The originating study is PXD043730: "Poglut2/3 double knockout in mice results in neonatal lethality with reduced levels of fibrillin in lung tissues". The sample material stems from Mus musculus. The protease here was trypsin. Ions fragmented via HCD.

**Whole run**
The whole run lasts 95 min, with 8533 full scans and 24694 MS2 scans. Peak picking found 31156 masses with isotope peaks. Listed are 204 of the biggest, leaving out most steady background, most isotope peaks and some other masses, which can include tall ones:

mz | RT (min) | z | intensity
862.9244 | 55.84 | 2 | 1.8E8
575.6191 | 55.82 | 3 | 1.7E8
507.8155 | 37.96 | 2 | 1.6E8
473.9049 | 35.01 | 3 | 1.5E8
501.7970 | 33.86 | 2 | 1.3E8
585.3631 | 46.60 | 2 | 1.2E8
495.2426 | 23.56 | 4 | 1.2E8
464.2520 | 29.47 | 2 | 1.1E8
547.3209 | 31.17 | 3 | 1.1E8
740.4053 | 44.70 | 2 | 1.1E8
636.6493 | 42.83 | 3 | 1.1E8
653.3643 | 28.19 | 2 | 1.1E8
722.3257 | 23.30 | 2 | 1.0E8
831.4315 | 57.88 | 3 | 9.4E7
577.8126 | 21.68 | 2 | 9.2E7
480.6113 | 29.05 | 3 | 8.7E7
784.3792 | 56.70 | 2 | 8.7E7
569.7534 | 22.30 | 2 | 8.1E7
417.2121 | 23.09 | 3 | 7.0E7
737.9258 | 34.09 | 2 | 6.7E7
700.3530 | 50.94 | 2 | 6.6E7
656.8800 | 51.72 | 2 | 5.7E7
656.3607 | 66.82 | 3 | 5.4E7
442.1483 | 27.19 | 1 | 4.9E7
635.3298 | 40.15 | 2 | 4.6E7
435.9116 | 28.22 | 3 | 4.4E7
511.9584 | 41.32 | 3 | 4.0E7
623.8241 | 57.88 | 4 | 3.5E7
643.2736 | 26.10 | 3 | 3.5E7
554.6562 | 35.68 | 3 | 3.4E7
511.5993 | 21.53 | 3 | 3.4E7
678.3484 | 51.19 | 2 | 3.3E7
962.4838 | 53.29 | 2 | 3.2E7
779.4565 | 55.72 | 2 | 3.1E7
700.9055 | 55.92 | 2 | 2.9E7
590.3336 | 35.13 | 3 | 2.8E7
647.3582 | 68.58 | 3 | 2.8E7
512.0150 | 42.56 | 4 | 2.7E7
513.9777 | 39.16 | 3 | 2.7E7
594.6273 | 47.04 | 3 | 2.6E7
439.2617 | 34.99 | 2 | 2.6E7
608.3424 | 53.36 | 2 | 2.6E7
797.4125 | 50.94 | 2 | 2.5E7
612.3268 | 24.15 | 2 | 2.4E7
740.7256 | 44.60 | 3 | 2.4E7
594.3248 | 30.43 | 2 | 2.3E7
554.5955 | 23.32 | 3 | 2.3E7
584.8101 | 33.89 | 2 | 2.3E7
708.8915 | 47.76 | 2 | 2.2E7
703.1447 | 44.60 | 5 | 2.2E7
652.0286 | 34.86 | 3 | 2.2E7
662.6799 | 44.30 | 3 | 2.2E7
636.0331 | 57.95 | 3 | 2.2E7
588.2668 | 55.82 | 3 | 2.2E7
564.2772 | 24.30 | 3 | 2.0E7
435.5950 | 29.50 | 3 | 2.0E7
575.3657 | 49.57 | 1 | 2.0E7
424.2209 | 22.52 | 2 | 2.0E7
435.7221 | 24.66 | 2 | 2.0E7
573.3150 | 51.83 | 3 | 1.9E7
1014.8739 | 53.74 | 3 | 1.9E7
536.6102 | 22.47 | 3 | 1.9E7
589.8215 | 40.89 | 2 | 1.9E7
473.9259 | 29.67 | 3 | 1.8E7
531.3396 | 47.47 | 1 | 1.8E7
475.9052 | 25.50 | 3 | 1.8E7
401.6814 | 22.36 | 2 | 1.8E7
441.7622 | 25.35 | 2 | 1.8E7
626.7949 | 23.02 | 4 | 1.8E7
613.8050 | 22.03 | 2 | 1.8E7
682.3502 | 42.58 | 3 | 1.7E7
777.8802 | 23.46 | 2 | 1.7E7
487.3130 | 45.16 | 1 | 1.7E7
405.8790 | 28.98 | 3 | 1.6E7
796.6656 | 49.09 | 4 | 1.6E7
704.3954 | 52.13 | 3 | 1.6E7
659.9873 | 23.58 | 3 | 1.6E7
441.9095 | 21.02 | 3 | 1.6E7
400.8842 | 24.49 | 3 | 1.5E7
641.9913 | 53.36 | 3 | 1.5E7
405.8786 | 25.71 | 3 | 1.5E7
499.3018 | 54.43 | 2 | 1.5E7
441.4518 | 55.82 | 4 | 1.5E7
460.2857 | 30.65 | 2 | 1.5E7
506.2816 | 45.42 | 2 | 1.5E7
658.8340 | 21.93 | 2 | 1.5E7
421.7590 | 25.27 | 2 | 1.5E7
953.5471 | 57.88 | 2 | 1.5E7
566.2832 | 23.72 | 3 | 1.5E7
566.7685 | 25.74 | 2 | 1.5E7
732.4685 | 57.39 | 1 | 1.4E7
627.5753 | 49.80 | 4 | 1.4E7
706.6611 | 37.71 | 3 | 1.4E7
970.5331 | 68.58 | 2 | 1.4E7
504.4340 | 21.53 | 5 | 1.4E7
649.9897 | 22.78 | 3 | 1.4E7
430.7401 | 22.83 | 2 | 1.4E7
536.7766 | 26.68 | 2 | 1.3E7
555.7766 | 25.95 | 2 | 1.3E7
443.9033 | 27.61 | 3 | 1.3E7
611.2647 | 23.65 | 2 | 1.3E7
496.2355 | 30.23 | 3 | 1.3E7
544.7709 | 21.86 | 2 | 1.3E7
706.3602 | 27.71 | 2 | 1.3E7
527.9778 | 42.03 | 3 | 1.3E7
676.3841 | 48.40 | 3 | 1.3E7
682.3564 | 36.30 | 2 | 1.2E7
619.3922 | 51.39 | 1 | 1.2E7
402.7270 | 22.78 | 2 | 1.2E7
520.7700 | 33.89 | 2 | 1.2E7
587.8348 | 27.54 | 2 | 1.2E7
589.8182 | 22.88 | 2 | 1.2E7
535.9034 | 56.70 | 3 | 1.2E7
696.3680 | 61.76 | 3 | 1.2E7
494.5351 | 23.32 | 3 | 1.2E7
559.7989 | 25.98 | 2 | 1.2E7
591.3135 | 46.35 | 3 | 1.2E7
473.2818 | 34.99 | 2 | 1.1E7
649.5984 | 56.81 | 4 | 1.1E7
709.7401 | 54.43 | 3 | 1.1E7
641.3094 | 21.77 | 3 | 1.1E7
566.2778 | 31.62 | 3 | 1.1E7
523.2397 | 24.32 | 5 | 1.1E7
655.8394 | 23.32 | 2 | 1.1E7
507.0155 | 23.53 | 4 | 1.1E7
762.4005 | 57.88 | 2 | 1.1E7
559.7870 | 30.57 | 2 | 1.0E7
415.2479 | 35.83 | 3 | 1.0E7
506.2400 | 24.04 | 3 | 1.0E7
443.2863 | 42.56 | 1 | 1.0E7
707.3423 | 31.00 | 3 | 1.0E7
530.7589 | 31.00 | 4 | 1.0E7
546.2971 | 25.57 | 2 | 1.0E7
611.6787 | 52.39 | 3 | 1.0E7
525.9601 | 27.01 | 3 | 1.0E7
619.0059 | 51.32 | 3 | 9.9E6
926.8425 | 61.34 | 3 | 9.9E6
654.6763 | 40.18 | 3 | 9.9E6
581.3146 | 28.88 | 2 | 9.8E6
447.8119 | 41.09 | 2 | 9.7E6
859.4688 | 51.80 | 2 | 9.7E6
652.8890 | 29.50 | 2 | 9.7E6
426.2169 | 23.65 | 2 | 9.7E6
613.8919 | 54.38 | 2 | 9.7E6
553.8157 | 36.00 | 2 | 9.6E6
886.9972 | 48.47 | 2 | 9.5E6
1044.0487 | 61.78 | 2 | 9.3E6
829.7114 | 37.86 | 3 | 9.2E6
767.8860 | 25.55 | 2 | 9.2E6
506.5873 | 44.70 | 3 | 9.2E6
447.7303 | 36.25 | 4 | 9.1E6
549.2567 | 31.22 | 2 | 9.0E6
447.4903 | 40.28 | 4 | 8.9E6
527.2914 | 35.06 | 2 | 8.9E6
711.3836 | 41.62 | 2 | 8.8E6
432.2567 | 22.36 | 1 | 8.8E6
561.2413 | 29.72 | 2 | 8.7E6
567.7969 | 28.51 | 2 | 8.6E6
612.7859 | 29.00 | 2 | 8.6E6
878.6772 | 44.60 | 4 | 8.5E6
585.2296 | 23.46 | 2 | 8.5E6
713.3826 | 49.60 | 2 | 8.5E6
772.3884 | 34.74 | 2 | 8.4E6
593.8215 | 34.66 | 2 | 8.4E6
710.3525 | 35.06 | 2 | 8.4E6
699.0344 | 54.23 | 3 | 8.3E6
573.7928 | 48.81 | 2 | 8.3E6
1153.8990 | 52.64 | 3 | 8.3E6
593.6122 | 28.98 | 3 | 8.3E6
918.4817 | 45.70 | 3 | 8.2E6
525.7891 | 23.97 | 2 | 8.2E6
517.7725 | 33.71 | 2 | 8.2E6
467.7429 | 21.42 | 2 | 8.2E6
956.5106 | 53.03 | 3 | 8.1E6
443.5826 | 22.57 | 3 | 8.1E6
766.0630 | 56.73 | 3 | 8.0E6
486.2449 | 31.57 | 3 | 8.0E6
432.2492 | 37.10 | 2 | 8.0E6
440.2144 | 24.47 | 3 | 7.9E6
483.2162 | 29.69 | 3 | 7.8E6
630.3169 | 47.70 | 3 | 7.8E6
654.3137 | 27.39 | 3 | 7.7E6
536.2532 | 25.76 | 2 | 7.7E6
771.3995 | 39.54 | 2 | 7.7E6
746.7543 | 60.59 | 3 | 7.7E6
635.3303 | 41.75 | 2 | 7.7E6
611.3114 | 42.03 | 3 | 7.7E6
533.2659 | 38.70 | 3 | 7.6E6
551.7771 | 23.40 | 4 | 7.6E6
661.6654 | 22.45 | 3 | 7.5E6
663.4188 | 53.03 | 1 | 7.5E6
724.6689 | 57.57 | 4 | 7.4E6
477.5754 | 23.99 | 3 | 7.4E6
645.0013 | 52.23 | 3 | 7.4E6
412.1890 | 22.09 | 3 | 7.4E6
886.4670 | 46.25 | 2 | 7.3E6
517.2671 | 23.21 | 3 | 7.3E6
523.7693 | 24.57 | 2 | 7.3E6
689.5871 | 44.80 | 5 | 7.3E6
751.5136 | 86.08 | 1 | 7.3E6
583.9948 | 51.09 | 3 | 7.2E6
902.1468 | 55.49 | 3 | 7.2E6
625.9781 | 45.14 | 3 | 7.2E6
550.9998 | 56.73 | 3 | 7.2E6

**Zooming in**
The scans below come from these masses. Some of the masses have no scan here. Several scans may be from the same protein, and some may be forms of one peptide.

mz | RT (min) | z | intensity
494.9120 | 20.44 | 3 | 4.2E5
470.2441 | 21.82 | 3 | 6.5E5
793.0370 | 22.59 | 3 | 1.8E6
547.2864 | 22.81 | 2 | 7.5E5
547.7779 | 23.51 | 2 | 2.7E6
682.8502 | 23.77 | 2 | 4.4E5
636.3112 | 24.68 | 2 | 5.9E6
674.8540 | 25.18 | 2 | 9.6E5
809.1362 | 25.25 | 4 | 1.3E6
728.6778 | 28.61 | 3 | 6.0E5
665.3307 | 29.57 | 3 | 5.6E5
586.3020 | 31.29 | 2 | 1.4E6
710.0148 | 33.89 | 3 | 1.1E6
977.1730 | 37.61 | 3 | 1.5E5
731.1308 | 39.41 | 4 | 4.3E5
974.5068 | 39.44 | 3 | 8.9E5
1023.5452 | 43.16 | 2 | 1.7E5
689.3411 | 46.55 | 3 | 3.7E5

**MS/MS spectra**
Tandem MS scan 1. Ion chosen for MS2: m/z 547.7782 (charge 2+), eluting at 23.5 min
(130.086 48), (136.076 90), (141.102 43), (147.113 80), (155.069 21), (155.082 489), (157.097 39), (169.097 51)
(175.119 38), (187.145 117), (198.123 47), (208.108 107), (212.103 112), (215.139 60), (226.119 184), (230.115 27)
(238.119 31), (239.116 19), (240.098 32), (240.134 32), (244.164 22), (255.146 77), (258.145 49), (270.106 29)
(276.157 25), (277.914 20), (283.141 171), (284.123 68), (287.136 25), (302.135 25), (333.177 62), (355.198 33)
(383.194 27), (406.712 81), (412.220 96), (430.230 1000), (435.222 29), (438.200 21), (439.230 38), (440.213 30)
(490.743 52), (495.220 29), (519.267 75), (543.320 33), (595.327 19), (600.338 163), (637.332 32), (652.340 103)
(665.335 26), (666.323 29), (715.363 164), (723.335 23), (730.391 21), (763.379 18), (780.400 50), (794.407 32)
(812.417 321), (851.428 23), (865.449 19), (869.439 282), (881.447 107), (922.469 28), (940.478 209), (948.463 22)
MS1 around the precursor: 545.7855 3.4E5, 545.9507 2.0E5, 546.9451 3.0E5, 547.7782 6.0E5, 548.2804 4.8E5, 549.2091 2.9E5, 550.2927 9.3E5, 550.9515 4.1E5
Best candidate: GPAGPN(deam)GIPGEK
P(correct): 99%
Protein: Collagen alpha-1(III) chain (Col3a1, P08121)
Assignments:
m/z 130.086: y1-NH3+
m/z 141.102: internal PA-CO
m/z 147.113: y1+
m/z 155.082: b2+
m/z 169.097: internal PA
m/z 198.123: a3+
m/z 208.108: b3-H2O+
m/z 226.119: b3+
m/z 255.146: a4+
m/z 258.145: y2-H2O+
m/z 276.157: y2+
m/z 283.141: b4+
m/z 284.123: internal PGE
m/z 333.177: y3+
m/z 383.194: internal PN(deam)GI
m/z 406.712: y8++
m/z 412.220: y4-H2O+
m/z 430.230: y4+
m/z 435.222: y9++
m/z 438.200: internal PAGPN(deam)
m/z 495.220: b6+
m/z 519.267: y11++
m/z 543.320: y5+
m/z 600.338: y6+
m/z 715.363: y7+
m/z 794.407: y8-H2O+
m/z 812.417: y8+
m/z 851.428: y9-H2O+
m/z 869.439: y9+
m/z 922.469: y10-H2O+
m/z 940.478: y10+

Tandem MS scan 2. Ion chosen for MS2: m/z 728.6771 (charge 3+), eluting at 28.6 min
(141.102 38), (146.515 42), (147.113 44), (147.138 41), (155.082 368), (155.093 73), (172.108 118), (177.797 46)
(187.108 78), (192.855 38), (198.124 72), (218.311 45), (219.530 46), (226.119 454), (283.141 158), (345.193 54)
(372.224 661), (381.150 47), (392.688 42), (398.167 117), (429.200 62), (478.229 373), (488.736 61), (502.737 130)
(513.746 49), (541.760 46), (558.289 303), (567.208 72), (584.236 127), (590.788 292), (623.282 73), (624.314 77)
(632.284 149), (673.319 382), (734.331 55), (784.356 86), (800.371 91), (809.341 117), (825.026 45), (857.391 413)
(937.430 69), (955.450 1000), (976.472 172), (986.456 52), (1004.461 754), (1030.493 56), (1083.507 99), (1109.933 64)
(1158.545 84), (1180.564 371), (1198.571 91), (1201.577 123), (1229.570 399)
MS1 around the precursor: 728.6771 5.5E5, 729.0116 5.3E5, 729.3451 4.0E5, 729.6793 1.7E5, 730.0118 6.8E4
Best candidate: GEHGPPGPAGFPGAPGQN(deam)GEPGAK
P(correct): 99%
Protein: Collagen alpha-1(III) chain (Col3a1, P08121)
Assignments:
m/z 147.113: y1+
m/z 155.082: internal GP
m/z 226.119: internal GPA
m/z 283.141: internal PGQ
m/z 372.224: y4+
m/z 381.150: b4+
m/z 398.167: internal PGQN(deam)
m/z 429.200: b10++
m/z 478.229: y10++
m/z 502.737: b11++
m/z 513.746: y11++
m/z 558.289: y6+
m/z 584.236: internal PGQN(deam)GE
m/z 590.788: y13++
m/z 632.284: b7+
m/z 673.319: y7+
m/z 784.356: y8-NH3+
m/z 800.371: b9+
m/z 857.391: b10+
m/z 937.430: y10-H2O+
m/z 955.450: y10+
m/z 976.472: a11+
m/z 986.456: b11-H2O+
m/z 1004.461: b11+
m/z 1083.507: y12+
m/z 1158.545: b13+
m/z 1180.564: y13+
m/z 1201.577: a14+
m/z 1229.570: b14+

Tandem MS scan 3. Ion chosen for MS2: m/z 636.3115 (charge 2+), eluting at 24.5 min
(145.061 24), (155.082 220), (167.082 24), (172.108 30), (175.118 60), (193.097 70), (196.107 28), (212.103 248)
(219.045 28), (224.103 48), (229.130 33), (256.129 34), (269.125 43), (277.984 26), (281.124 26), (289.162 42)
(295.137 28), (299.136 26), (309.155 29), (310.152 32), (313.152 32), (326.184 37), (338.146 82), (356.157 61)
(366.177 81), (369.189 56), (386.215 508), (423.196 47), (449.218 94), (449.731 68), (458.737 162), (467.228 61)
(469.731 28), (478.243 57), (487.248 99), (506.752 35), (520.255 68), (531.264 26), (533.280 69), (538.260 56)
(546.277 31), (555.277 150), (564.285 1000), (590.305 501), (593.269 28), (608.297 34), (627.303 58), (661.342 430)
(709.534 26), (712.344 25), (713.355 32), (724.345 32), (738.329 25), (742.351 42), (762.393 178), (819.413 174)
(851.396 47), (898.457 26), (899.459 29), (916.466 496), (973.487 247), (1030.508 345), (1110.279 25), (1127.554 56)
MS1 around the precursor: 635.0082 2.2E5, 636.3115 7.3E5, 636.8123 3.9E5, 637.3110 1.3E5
Best candidate: GSPGGPGTAGFPGGR
P(correct): 99%
Protein: Collagen alpha-1(III) chain (Col3a1, P08121)
Assignments:
m/z 145.061: b2+
m/z 155.082: internal PG
m/z 175.118: y1+
m/z 212.103: internal PGG
m/z 224.103: b3-H2O+
m/z 256.129: internal PGT
m/z 269.125: internal GGPG
m/z 281.124: b4-H2O+
m/z 289.162: y3+
m/z 299.136: b4+
m/z 309.155: internal PGGP
m/z 313.152: internal GPGT
m/z 338.146: b5-H2O+
m/z 356.157: b5+
m/z 366.177: internal PGGPG
m/z 369.189: y4-NH3+
m/z 386.215: y4+
m/z 449.731: y10-H2O++
m/z 458.737: y10++
m/z 467.228: internal PGGPGT
m/z 478.243: y11-H2O++
m/z 487.248: y11++
m/z 506.752: y12-H2O++
m/z 533.280: y5+
m/z 555.277: y13-H2O++
m/z 564.285: y13++
m/z 590.305: y6+
m/z 593.269: b8-H2O+
m/z 627.303: parent-H2O++
m/z 661.342: y7+
m/z 762.393: y8+
m/z 819.413: y9+
m/z 898.457: y10-H2O+
m/z 899.459: y10-H2O+ isotope
m/z 916.466: y10+
m/z 973.487: y11+
m/z 1030.508: y12+
m/z 1127.554: y13+

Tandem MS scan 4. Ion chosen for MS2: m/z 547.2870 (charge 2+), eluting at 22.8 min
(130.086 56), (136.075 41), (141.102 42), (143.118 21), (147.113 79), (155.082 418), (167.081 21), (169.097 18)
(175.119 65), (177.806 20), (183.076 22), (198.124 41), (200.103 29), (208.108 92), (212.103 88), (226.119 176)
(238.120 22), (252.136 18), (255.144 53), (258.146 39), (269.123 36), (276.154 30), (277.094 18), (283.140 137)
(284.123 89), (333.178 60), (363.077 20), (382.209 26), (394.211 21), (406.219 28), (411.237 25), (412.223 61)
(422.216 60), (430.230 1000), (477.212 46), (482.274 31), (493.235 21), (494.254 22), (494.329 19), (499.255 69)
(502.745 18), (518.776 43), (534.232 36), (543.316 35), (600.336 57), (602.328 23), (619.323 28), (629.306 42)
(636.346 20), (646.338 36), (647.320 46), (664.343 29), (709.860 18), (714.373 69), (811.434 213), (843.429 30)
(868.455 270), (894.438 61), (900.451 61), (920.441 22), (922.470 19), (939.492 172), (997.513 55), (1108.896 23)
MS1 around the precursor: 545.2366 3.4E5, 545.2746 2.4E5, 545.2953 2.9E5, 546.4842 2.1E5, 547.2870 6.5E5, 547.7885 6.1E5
Relative to scan 1, this peptide measures about 0.98 Da lighter. The peaks in common include scan 1's b3+, b4+, y1+, y2+, y3+, y4+, y5+ and y6+. Moved by the same mass, divided by the ion's charge: scan 1's y7+ to 714.373, y8+ to 811.434, y8++ to 406.219, y9+ to 868.455, y10+ to 939.492.
Best candidate: GPAGPNGIPGEK
P(correct): 99%
Protein: Collagen alpha-1(III) chain (Col3a1, P08121)
Assignments:
m/z 130.086: y1-NH3+
m/z 141.102: internal PA-CO
m/z 147.113: y1+
m/z 155.082: b2+
m/z 169.097: internal PA
m/z 198.124: a3+
m/z 208.108: b3-H2O+
m/z 212.103: internal PN
m/z 226.119: b3+
m/z 255.144: a4+
m/z 258.146: y2-H2O+
m/z 269.123: internal GPN
m/z 276.154: y2+
m/z 283.140: b4+
m/z 284.123: internal PGE
m/z 333.178: y3+
m/z 382.209: internal PNGI
m/z 406.219: y8++
m/z 412.223: y4-H2O+
m/z 430.230: y4+
m/z 477.212: b6-NH3+
m/z 518.776: y11++
m/z 534.232: b7-NH3+
m/z 543.316: y5+
m/z 600.336: y6+
m/z 636.346: a8+
m/z 646.338: b8-H2O+
m/z 647.320: b8-NH3+
m/z 664.343: b8+
m/z 714.373: y7+
m/z 811.434: y8+
m/z 868.455: y9+
m/z 922.470: y10-NH3+
m/z 939.492: y10+

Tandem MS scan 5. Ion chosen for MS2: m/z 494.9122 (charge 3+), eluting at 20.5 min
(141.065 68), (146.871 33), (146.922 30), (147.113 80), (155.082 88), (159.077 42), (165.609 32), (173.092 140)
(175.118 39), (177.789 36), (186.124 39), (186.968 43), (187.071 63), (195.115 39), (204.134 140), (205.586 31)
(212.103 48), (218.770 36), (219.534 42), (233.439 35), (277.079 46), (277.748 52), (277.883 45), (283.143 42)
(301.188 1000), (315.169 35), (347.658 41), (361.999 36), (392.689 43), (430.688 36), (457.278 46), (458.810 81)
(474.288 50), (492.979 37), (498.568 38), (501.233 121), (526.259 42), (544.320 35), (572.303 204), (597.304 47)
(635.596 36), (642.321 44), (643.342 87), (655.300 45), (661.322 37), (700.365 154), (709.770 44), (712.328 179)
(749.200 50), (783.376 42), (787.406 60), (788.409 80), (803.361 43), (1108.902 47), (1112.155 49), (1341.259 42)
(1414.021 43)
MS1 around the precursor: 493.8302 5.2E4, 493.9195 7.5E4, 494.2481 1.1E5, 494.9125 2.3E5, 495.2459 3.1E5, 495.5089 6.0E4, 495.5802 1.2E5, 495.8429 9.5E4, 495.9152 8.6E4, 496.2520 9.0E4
Best candidate: GEKGEPGGAGADGVPGK
P(correct): 99%
Protein: Collagen alpha-1(III) chain (Col3a1, P08121)
Assignments:
m/z 147.113: y1+
m/z 155.082: internal PG
m/z 159.077: a2+
m/z 186.124: y2-H2O+
m/z 187.071: b2+
m/z 204.134: y2+
m/z 212.103: internal PGG
m/z 283.143: internal PGGA
m/z 301.188: y3+
m/z 315.169: b3+
m/z 347.658: b8-H2O++
m/z 457.278: y5+
m/z 501.233: b5+
m/z 572.303: y6+
m/z 643.342: y7+
m/z 655.300: b7+
m/z 700.365: y8+
m/z 712.328: b8+
m/z 783.376: b9+

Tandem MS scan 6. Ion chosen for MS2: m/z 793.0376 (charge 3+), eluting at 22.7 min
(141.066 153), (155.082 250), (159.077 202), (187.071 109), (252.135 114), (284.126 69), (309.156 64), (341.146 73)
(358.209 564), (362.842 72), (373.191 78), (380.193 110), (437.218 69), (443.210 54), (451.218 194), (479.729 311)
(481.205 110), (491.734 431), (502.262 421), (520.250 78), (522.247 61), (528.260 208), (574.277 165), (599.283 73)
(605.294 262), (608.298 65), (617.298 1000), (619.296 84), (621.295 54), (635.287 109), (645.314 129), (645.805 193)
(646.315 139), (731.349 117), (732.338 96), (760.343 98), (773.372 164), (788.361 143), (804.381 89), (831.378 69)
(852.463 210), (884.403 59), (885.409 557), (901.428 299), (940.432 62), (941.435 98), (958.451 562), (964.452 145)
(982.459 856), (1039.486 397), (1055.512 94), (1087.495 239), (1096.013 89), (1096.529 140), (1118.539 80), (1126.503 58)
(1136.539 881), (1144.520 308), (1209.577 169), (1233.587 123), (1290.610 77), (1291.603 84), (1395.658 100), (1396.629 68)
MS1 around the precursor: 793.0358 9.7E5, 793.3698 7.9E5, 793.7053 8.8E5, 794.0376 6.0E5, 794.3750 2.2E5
Best candidate: GEPGPQGHAGAQGPPGPPGNN(deam)GSPGGK
P(correct): 65%
Other candidates: GEPGPQGHAGAQGPPGPPGN(deam)NGSPGGK (30%)
Protein: Collagen alpha-1(III) chain (Col3a1, P08121)
Assignments for the leading candidate:
m/z 155.082: internal PG
m/z 159.077: a2+
m/z 187.071: b2+
m/z 252.135: internal PGP
m/z 284.126: b3+
m/z 309.156: internal GPPG
m/z 341.146: b4+
m/z 358.209: y4+
m/z 380.193: internal PGPQ
m/z 437.218: internal PGPQG
m/z 443.210: y10++
m/z 481.205: internal PPGNN(deam)
m/z 491.734: y11++
m/z 502.262: y6+
m/z 520.250: y12++
m/z 574.277: internal PGPQGH
m/z 599.283: y7-H2O+
m/z 608.298: y14-H2O++
m/z 617.298: y7+
m/z 621.295: b14++
m/z 645.805: y15++
m/z 760.343: b8+
m/z 788.361: y9+
m/z 831.378: b9+
m/z 885.409: y10+
m/z 941.435: b11-H2O+
m/z 964.452: y11-H2O+
m/z 982.459: y11+
m/z 1039.486: y12+
m/z 1087.495: b12+
m/z 1096.013: y25++
m/z 1118.539: y13-H2O+
m/z 1126.503: b13-H2O+
m/z 1136.539: y13+
m/z 1144.520: b13+
m/z 1233.587: y14+
m/z 1290.610: y15+
m/z 1291.603: y15+ isotope
m/z 1395.658: b16+

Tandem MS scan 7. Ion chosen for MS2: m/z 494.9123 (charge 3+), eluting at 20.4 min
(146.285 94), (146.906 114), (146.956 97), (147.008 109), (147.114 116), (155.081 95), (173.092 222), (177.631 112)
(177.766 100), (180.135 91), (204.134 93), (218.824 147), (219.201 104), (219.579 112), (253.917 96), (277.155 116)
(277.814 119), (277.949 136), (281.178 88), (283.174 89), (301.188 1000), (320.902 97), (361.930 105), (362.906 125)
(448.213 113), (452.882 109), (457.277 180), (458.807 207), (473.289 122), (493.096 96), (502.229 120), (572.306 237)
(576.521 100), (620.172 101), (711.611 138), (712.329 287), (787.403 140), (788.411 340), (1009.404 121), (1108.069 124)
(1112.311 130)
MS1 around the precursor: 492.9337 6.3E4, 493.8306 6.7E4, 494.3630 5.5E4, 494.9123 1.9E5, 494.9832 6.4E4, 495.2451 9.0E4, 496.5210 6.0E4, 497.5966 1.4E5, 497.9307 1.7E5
Same precursor as scan 5 and at about the same time. The peaks in common include scan 5's b8+, y1+, y2+, y3+, y5+ and y6+.
Best candidate: GEKGEPGGAGADGVPGK
P(correct): 90%
Protein: Collagen alpha-1(III) chain (Col3a1, P08121)
Assignments:
m/z 147.114: y1+
m/z 204.134: y2+
m/z 301.188: y3+
m/z 457.277: y5+
m/z 572.306: y6+
m/z 712.329: b8+

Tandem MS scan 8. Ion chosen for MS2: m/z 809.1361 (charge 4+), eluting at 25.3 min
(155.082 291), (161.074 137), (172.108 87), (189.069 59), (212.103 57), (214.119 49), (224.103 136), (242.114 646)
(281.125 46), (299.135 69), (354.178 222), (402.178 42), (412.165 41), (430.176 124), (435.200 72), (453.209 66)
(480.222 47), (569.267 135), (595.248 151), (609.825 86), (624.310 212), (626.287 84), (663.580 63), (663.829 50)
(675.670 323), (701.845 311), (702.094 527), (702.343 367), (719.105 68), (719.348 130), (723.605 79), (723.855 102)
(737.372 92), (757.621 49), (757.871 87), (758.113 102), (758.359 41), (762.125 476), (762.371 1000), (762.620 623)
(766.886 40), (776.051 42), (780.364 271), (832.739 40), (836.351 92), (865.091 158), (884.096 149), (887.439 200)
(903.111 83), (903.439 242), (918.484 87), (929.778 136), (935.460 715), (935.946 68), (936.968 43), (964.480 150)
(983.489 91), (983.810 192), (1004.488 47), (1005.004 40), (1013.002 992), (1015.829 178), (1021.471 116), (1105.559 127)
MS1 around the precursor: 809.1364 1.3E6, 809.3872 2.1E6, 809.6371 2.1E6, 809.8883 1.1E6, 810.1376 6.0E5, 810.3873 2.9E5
Best candidate: GMPGSPGGPGNDGKPGPPGSQGESGRPGPPGPSGPR
P(correct): 90%
Protein: Collagen alpha-1(III) chain (Col3a1, P08121)
Assignments:
m/z 161.074: a2+
m/z 189.069: b2+
m/z 212.103: internal PGG
m/z 224.103: internal PGS-H2O
m/z 242.114: internal PGS
m/z 299.135: internal GSPG
m/z 412.165: b5-H2O+
m/z 430.176: b5+
m/z 453.209: internal PGSPGG
m/z 480.222: internal PGGPGN
m/z 569.267: internal PGNDGK
m/z 609.825: y13++
m/z 624.310: y20+++
m/z 675.670: y22+++
m/z 737.372: y24+++
m/z 757.871: y16-H2O++
m/z 758.359: y16-NH3++
m/z 762.125: y34++++
m/z 762.371: y34++++ isotope
m/z 762.620: y34++++ 2nd isotope
m/z 766.886: y16++
m/z 832.739: y27+++
m/z 865.091: y28+++
m/z 884.096: y29+++
m/z 887.439: y19++
m/z 903.111: y30+++
m/z 903.439: y30+++ isotope
m/z 918.484: y10+
m/z 935.460: y31+++
m/z 964.480: y21++
m/z 983.489: y33+++
m/z 1004.488: y22-NH3++
m/z 1013.002: y22++
m/z 1015.829: y34+++
m/z 1105.559: y24++

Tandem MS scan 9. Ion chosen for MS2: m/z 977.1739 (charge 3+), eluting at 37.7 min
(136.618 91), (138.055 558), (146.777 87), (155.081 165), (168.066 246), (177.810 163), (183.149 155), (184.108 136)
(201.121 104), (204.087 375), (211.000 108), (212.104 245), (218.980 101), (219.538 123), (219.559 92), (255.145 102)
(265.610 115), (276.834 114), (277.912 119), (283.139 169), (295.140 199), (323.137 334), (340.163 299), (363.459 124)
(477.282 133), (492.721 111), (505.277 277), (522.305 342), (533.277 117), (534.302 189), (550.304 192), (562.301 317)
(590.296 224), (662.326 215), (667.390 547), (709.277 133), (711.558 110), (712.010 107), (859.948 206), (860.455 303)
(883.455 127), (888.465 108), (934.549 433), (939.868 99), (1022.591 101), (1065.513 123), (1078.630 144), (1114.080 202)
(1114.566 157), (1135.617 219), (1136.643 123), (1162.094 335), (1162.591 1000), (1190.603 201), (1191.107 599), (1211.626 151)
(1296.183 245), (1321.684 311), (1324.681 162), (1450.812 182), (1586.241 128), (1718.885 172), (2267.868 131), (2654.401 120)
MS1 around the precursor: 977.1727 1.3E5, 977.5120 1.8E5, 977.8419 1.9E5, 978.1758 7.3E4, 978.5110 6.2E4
Best candidate: (cam)-GPAGPIGPPGPAGQPGDKGEGGSPGLPGIAGPR
P(correct): 25%
Protein: Collagen alpha-1(III) chain (Col3a1, P08121), if the peptide is right
Assignments:
m/z 184.108: a2+
m/z 212.104: b2+
m/z 255.145: a3+
m/z 283.139: b3+
m/z 340.163: b4+
m/z 522.305: a6+
m/z 550.304: b6+
m/z 667.390: y7+
m/z 859.948: y19++
m/z 860.455: y19++ isotope
m/z 934.549: y10+
m/z 1135.617: y13+
m/z 1162.094: y26++
m/z 1190.603: y27++
m/z 1211.626: b14+
m/z 1321.684: y15+
m/z 1718.885: y19+

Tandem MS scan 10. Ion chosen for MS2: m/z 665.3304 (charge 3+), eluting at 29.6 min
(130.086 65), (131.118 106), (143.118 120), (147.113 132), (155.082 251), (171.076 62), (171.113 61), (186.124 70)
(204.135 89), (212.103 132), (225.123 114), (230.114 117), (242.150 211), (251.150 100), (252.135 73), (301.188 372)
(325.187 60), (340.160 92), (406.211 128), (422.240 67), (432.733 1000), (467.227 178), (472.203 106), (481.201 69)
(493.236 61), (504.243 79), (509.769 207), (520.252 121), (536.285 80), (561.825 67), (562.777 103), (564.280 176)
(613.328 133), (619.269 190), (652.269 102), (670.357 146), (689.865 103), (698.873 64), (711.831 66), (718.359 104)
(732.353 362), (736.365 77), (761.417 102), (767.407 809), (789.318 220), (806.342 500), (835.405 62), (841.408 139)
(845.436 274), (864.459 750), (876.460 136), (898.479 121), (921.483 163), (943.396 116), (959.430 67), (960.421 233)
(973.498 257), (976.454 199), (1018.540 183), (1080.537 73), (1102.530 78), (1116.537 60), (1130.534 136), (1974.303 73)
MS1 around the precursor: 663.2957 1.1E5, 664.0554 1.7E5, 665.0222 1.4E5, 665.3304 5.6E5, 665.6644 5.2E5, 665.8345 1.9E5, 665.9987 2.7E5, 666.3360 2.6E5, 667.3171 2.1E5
Best candidate: GLPGPPGNN(deam)GNPGPPGPSGAPGK
P(correct): 75%
Other candidates: GLPGPPGN(deam)NGNPGPPGPSGAPGK (15%); GLPGPPGNNGN(deam)PGPPGPSGAPGK (10%)
Protein: Collagen alpha-1(III) chain (Col3a1, P08121)
Assignments for the leading candidate:
m/z 130.086: y1-NH3+
m/z 143.118: a2+
m/z 147.113: y1+
m/z 155.082: internal PG
m/z 171.113: b2+
m/z 186.124: y2-H2O+
m/z 204.135: y2+
m/z 212.103: internal NP
m/z 252.135: internal PGP
m/z 301.188: y3+
m/z 325.187: b4+
m/z 406.211: internal PGPPG
m/z 422.240: b5+
m/z 432.733: y10++
m/z 467.227: internal PGPSGA
m/z 481.201: internal PPGNN(deam)
m/z 509.769: y12++
m/z 520.252: internal PGPPGN
m/z 613.328: y7+
m/z 670.357: y8+
m/z 767.407: y9+
m/z 835.405: y19++
m/z 864.459: y10+
m/z 921.483: y11+
m/z 959.430: b11-NH3+
m/z 976.454: b11+
m/z 1018.540: y12+
m/z 1102.530: a13+
m/z 1130.534: b13+

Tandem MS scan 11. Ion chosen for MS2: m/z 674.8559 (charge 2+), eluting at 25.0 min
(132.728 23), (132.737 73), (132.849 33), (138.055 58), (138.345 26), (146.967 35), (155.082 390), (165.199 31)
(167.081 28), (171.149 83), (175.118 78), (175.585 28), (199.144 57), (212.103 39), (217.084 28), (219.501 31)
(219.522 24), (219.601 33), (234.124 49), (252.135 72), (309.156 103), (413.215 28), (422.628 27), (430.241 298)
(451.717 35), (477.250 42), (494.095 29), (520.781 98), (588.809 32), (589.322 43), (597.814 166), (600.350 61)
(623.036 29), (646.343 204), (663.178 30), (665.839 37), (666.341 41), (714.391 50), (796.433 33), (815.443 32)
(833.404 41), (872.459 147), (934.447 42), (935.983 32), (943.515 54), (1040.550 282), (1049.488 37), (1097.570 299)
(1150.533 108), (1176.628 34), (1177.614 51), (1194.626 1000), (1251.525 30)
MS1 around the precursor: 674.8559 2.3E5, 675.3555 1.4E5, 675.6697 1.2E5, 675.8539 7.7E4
Best candidate: GPPGPAGTNGIPGTR
P(correct): 99%
Protein: Collagen alpha-1(III) chain (Col3a1, P08121)
Assignments:
m/z 155.082: b2+
m/z 175.118: y1+
m/z 234.124: b3-H2O+
m/z 252.135: b3+
m/z 309.156: b4+
m/z 413.215: y4-NH3+
m/z 430.241: y4+
m/z 477.250: b6+
m/z 520.781: y11++
m/z 588.809: y13-H2O++
m/z 597.814: y13++
m/z 600.350: y6+
m/z 646.343: y14++
m/z 666.341: parent-NH3++
m/z 714.391: y7+
m/z 815.443: y8+
m/z 872.459: y9+
m/z 1040.550: y11+
m/z 1097.570: y12+
m/z 1194.626: y13+

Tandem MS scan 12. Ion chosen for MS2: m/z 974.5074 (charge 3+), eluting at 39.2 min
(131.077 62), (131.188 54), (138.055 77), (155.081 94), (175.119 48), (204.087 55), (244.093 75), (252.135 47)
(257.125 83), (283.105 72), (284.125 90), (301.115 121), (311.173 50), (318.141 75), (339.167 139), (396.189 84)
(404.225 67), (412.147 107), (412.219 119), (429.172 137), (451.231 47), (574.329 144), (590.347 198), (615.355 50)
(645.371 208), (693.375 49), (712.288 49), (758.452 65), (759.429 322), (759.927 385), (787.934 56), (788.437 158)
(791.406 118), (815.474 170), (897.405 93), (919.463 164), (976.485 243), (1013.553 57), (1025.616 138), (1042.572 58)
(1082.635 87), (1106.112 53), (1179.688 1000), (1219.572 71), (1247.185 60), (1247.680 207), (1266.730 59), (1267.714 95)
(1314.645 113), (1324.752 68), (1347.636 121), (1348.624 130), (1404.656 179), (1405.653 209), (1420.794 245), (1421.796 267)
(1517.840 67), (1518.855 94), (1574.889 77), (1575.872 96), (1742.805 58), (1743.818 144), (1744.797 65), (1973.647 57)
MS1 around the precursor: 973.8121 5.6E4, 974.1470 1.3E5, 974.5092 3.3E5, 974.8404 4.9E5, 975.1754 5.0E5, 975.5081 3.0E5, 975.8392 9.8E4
Best candidate: GDAGQPGEKGPPGAQGPPGSPGPLGIAGLTGAR
P(correct): 99%
Protein: Collagen alpha-1(III) chain (Col3a1, P08121)
Assignments:
m/z 155.081: internal PG
m/z 175.119: y1+
m/z 244.093: b3+
m/z 252.135: internal GPP
m/z 257.125: internal AGQ
m/z 283.105: b4-H2O+
m/z 284.125: internal PGE
m/z 301.115: b4+
m/z 339.167: internal PPGS
m/z 396.189: internal PGSPG
m/z 404.225: y4+
m/z 412.147: b5-NH3+
m/z 412.219: internal PGEK
m/z 429.172: b5+
m/z 451.231: internal PPGAQ
m/z 574.329: y6+
m/z 590.347: y13++
m/z 645.371: y7+
m/z 712.288: b8+
m/z 758.452: y8+
m/z 759.429: y17++
m/z 759.927: y17++ isotope
m/z 787.934: y18++
m/z 815.474: y9+
m/z 897.405: b10+
m/z 1025.616: y11+
m/z 1082.635: y12+
m/z 1179.688: y13+
m/z 1219.572: b14+
m/z 1247.185: y28++
m/z 1266.730: y14+
m/z 1347.636: b15+
m/z 1404.656: b16+
m/z 1405.653: b16+ isotope
m/z 1420.794: y16+
m/z 1421.796: y16+ isotope
m/z 1517.840: y17+
m/z 1518.855: y17+ isotope
m/z 1574.889: y18+
m/z 1742.805: b20+

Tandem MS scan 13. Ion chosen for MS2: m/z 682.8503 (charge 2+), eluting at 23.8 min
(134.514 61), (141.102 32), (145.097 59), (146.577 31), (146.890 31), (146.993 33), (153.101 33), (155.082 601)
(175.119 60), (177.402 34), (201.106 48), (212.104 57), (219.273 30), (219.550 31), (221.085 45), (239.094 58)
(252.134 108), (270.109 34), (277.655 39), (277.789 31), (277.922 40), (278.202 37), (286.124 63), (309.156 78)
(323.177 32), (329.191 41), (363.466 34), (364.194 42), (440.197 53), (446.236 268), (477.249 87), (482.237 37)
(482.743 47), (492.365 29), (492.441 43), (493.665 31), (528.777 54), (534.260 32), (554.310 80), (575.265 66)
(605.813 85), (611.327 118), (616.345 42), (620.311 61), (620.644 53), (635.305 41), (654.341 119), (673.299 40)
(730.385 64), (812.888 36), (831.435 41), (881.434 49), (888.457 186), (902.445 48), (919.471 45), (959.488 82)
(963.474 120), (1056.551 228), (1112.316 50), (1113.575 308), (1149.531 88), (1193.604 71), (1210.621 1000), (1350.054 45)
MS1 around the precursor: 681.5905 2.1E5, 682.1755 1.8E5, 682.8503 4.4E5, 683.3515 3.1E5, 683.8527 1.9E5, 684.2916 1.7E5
Relative to scan 11, this peptide measures about 15.99 Da heavier. Recurring here: that scan's b2+, b3+, b4+, b6+ and y1+. Moved by the same mass: scan 11's y4+ to 446.236, y6+ to 616.345, y7+ to 730.385, y8+ to 831.435, y9+ to 888.457.
Best candidate: GPPGPAGTNGIP(ox)GTR
P(correct): 70%
Protein: Collagen alpha-1(III) chain (Col3a1, P08121), if the peptide is right
Assignments:
m/z 155.082: b2+
m/z 175.119: y1+
m/z 252.134: b3+
m/z 309.156: b4+
m/z 446.236: y4+
m/z 477.249: b6+
m/z 528.777: y11++
m/z 534.260: b7+
m/z 605.813: y13++
m/z 616.345: y6+
m/z 654.341: y14++
m/z 730.385: y7+
m/z 831.435: y8+
m/z 888.457: y9+
m/z 902.445: b11-NH3+
m/z 919.471: b11+
m/z 959.488: y10+
m/z 1056.551: y11+
m/z 1113.575: y12+
m/z 1193.604: y13-NH3+
m/z 1210.621: y13+

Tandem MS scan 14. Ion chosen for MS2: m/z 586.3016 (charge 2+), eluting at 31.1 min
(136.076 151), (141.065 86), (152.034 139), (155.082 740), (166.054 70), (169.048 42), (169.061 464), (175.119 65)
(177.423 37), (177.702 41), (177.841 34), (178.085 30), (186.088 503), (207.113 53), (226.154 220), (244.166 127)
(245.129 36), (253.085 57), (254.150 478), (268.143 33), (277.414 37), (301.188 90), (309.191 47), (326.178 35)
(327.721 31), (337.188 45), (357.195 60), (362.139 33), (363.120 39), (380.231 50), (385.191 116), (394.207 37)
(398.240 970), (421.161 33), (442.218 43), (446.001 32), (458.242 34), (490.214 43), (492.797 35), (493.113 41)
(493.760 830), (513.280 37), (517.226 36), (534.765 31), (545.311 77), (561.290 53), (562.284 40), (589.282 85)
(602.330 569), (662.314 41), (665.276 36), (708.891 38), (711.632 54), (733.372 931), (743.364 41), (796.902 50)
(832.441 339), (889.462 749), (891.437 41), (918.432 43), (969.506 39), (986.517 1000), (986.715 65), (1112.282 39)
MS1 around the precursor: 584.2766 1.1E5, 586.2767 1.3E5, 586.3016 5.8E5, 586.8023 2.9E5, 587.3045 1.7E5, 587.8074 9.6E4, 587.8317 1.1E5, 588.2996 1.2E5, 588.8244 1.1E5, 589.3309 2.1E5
Best candidate: GQPGVMGFPGPK
P(correct): 99%
Protein: Collagen alpha-1(III) chain (Col3a1, P08121) (or a close relative)
Assignments:
m/z 155.082: internal PG
m/z 169.061: b2-NH3+
m/z 186.088: b2+
m/z 226.154: y2-H2O+
m/z 244.166: y2+
m/z 245.129: internal FP
m/z 254.150: internal PGV
m/z 301.188: y3+
m/z 380.231: y4-H2O+
m/z 385.191: internal PGVM
m/z 398.240: y4+
m/z 493.760: y10++
m/z 545.311: y5+
m/z 589.282: internal PGVMGF
m/z 602.330: y6+
m/z 733.372: y7+
m/z 832.441: y8+
m/z 889.462: y9+
m/z 986.517: y10+

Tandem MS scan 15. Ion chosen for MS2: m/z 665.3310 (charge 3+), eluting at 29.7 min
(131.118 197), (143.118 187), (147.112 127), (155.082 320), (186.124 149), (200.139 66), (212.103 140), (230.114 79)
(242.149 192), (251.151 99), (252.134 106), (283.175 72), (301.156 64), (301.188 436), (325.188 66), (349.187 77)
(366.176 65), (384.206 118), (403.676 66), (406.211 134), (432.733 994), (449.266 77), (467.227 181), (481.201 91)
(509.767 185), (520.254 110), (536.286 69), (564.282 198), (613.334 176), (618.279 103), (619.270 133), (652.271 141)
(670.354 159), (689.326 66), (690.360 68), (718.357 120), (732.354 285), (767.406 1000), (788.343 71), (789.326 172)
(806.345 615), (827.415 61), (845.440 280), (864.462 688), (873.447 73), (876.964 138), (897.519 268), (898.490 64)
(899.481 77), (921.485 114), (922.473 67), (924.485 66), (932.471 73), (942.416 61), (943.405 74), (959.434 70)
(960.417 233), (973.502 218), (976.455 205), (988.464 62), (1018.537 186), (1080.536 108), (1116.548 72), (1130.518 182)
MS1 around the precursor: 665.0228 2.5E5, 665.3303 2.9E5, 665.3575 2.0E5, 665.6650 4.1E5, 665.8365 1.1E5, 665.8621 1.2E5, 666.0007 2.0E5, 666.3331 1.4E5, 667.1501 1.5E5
Best candidate: GLPGPPGNN(deam)GNPGPPGPSGAPGK
P(correct): 75%
Other candidates: GLPGPPGNNGN(deam)PGPPGPSGAPGK (10%)
Protein: Collagen alpha-1(III) chain (Col3a1, P08121)
Assignments for the leading candidate:
m/z 143.118: a2+
m/z 147.112: y1+
m/z 155.082: internal PG
m/z 186.124: y2-H2O+
m/z 212.103: internal NP
m/z 252.134: internal PGP
m/z 283.175: y3-H2O+
m/z 301.188: y3+
m/z 325.188: b4+
m/z 349.187: internal PGPP
m/z 366.176: internal PPGN
m/z 384.206: y9++
m/z 406.211: internal PGPPG
m/z 432.733: y10++
m/z 467.227: internal PGPSGA
m/z 509.767: y12++
m/z 520.254: internal PGPPGN
m/z 613.334: y7+
m/z 670.354: y8+
m/z 690.360: b8+
m/z 767.406: y9+
m/z 864.462: y10+
m/z 921.485: y11+
m/z 959.434: b11-NH3+
m/z 976.455: b11+
m/z 1018.537: y12+
m/z 1130.518: b13+

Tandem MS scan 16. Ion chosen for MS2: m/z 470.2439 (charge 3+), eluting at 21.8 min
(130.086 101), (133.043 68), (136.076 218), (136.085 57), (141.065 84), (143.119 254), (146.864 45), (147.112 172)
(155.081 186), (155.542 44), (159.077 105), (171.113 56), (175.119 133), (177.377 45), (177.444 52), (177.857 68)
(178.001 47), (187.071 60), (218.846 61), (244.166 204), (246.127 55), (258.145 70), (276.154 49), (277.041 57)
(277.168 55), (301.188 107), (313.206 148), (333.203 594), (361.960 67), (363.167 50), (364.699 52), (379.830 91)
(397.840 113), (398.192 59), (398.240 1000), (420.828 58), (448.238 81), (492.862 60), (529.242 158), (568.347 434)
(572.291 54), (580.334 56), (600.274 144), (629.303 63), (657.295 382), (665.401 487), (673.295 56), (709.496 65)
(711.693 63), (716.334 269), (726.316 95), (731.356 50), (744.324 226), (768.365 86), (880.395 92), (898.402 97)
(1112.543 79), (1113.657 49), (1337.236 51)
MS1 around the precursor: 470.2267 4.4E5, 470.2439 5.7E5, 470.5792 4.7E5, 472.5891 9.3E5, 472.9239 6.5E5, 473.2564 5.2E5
Best candidate: GERGEAGSPGIPGPK
P(correct): 99%
Protein: Collagen alpha-1(III) chain (Col3a1, P08121)
Assignments:
m/z 130.086: y1-NH3+
m/z 143.119: internal GI-CO
m/z 147.112: y1+
m/z 155.081: internal PG
m/z 159.077: a2+
m/z 171.113: internal GI
m/z 187.071: b2+
m/z 244.166: y2+
m/z 301.188: y3+
m/z 333.203: y7++
m/z 398.240: y4+
m/z 529.242: b5+
m/z 568.347: y6+
m/z 600.274: b6+
m/z 629.303: a7+
m/z 657.295: b7+
m/z 665.401: y7+
m/z 716.334: a8+
m/z 726.316: b8-H2O+
m/z 744.324: b8+
m/z 880.395: b10-H2O+
m/z 898.402: b10+

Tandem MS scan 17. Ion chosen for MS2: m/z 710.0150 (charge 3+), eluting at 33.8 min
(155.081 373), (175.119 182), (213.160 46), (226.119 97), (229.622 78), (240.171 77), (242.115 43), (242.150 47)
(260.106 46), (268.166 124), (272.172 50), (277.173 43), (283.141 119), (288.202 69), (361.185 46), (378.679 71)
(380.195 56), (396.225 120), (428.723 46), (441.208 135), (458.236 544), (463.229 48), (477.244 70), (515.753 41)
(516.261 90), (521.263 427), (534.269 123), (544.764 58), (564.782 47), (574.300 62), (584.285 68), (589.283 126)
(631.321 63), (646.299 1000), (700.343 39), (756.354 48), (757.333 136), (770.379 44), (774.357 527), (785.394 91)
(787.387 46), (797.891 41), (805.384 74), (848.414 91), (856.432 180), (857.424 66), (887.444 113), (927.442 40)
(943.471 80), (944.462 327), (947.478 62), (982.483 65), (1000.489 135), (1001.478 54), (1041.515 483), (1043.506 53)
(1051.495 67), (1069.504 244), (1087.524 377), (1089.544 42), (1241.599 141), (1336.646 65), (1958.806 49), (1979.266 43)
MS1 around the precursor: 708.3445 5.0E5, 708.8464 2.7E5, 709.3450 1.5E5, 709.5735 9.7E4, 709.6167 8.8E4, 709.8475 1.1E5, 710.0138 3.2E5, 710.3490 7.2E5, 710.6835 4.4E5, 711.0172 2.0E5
Best candidate: GPAGPPGPPGASGSPGLQGMPGER
P(correct): 98%
Protein: Collagen alpha-1(III) chain (Col3a1, P08121)
Assignments:
m/z 155.081: b2+
m/z 175.119: y1+
m/z 226.119: b3+
m/z 229.622: y4++
m/z 242.115: internal GSP
m/z 242.150: internal LQ
m/z 268.166: internal PGL
m/z 283.141: b4+
m/z 361.185: y3+
m/z 378.679: y7-H2O++
m/z 380.195: b5+
m/z 396.225: internal PGLQ
m/z 441.208: y4-NH3+
m/z 458.236: y4+
m/z 477.244: b6+
m/z 516.261: b7-H2O+
m/z 521.263: y10++
m/z 534.269: b7+
m/z 564.782: y11++
m/z 584.285: y12-H2O++
m/z 589.283: y5+
m/z 631.321: b8+
m/z 646.299: y6+
m/z 756.354: y7-H2O+
m/z 757.333: y7-NH3+
m/z 774.357: y7+
m/z 785.394: b10+
m/z 797.891: y17++
m/z 856.432: b11+
m/z 887.444: y8+
m/z 927.442: y9-NH3+
m/z 943.471: b12+
m/z 944.462: y9+
m/z 982.483: b13-H2O+
m/z 1000.489: b13+
m/z 1041.515: y10+
m/z 1069.504: b14-H2O+
m/z 1087.524: b14+
m/z 1241.599: b16+

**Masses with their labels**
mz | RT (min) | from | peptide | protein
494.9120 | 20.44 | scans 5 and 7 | GEKGEPGGAGADGVPGK | Col3a1
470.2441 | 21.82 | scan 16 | GERGEAGSPGIPGPK | Col3a1
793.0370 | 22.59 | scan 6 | GEPGPQGHAGAQGPPGPPGNN(deam)GSPGGK (site uncertain) | Col3a1
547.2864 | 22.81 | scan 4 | GPAGPNGIPGEK | Col3a1
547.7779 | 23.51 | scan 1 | GPAGPN(deam)GIPGEK | Col3a1
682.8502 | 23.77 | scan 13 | GPPGPAGTNGIP(ox)GTR (uncertain) | Col3a1, if the peptide is right
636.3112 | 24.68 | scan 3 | GSPGGPGTAGFPGGR | Col3a1
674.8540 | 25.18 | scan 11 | GPPGPAGTNGIPGTR | Col3a1
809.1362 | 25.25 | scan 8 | GMPGSPGGPGNDGKPGPPGSQGESGRPGPPGPSGPR | Col3a1
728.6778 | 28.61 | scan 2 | GEHGPPGPAGFPGAPGQN(deam)GEPGAK | Col3a1
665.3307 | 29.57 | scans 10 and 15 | GLPGPPGNN(deam)GNPGPPGPSGAPGK (site uncertain) | Col3a1
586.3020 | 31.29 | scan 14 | GQPGVMGFPGPK | Col3a1 (or a close relative)
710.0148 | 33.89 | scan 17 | GPAGPPGPPGASGSPGLQGMPGER | Col3a1
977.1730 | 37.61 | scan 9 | (cam)-GPAGPIGPPGPAGQPGDKGEGGSPGLPGIAGPR (only a guess) | Col3a1, if the peptide is right
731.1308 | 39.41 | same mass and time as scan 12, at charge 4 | GDAGQPGEKGPPGAQGPPGSPGPLGIAGLTGAR | Col3a1
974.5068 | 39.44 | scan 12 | GDAGQPGEKGPPGAQGPPGSPGPLGIAGLTGAR | Col3a1
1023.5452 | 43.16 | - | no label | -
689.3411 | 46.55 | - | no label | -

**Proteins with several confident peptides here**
- Scans 1, 2, 3, 4, 5, 6, 7, 8, 10, 11, 12, 14, 15, 16 and 17: 12 peptides of Collagen alpha-1(III) chain (Col3a1, P08121). These scans cover residues 368-394, 413-427, 446-460, 491-502, 536-583, 707-730, 740-756, 800-823, 863-900 and 923-955 of its 1464 residues. 1 of the peptides could also come from a close relative. Scans 9 and 13 may belong here too.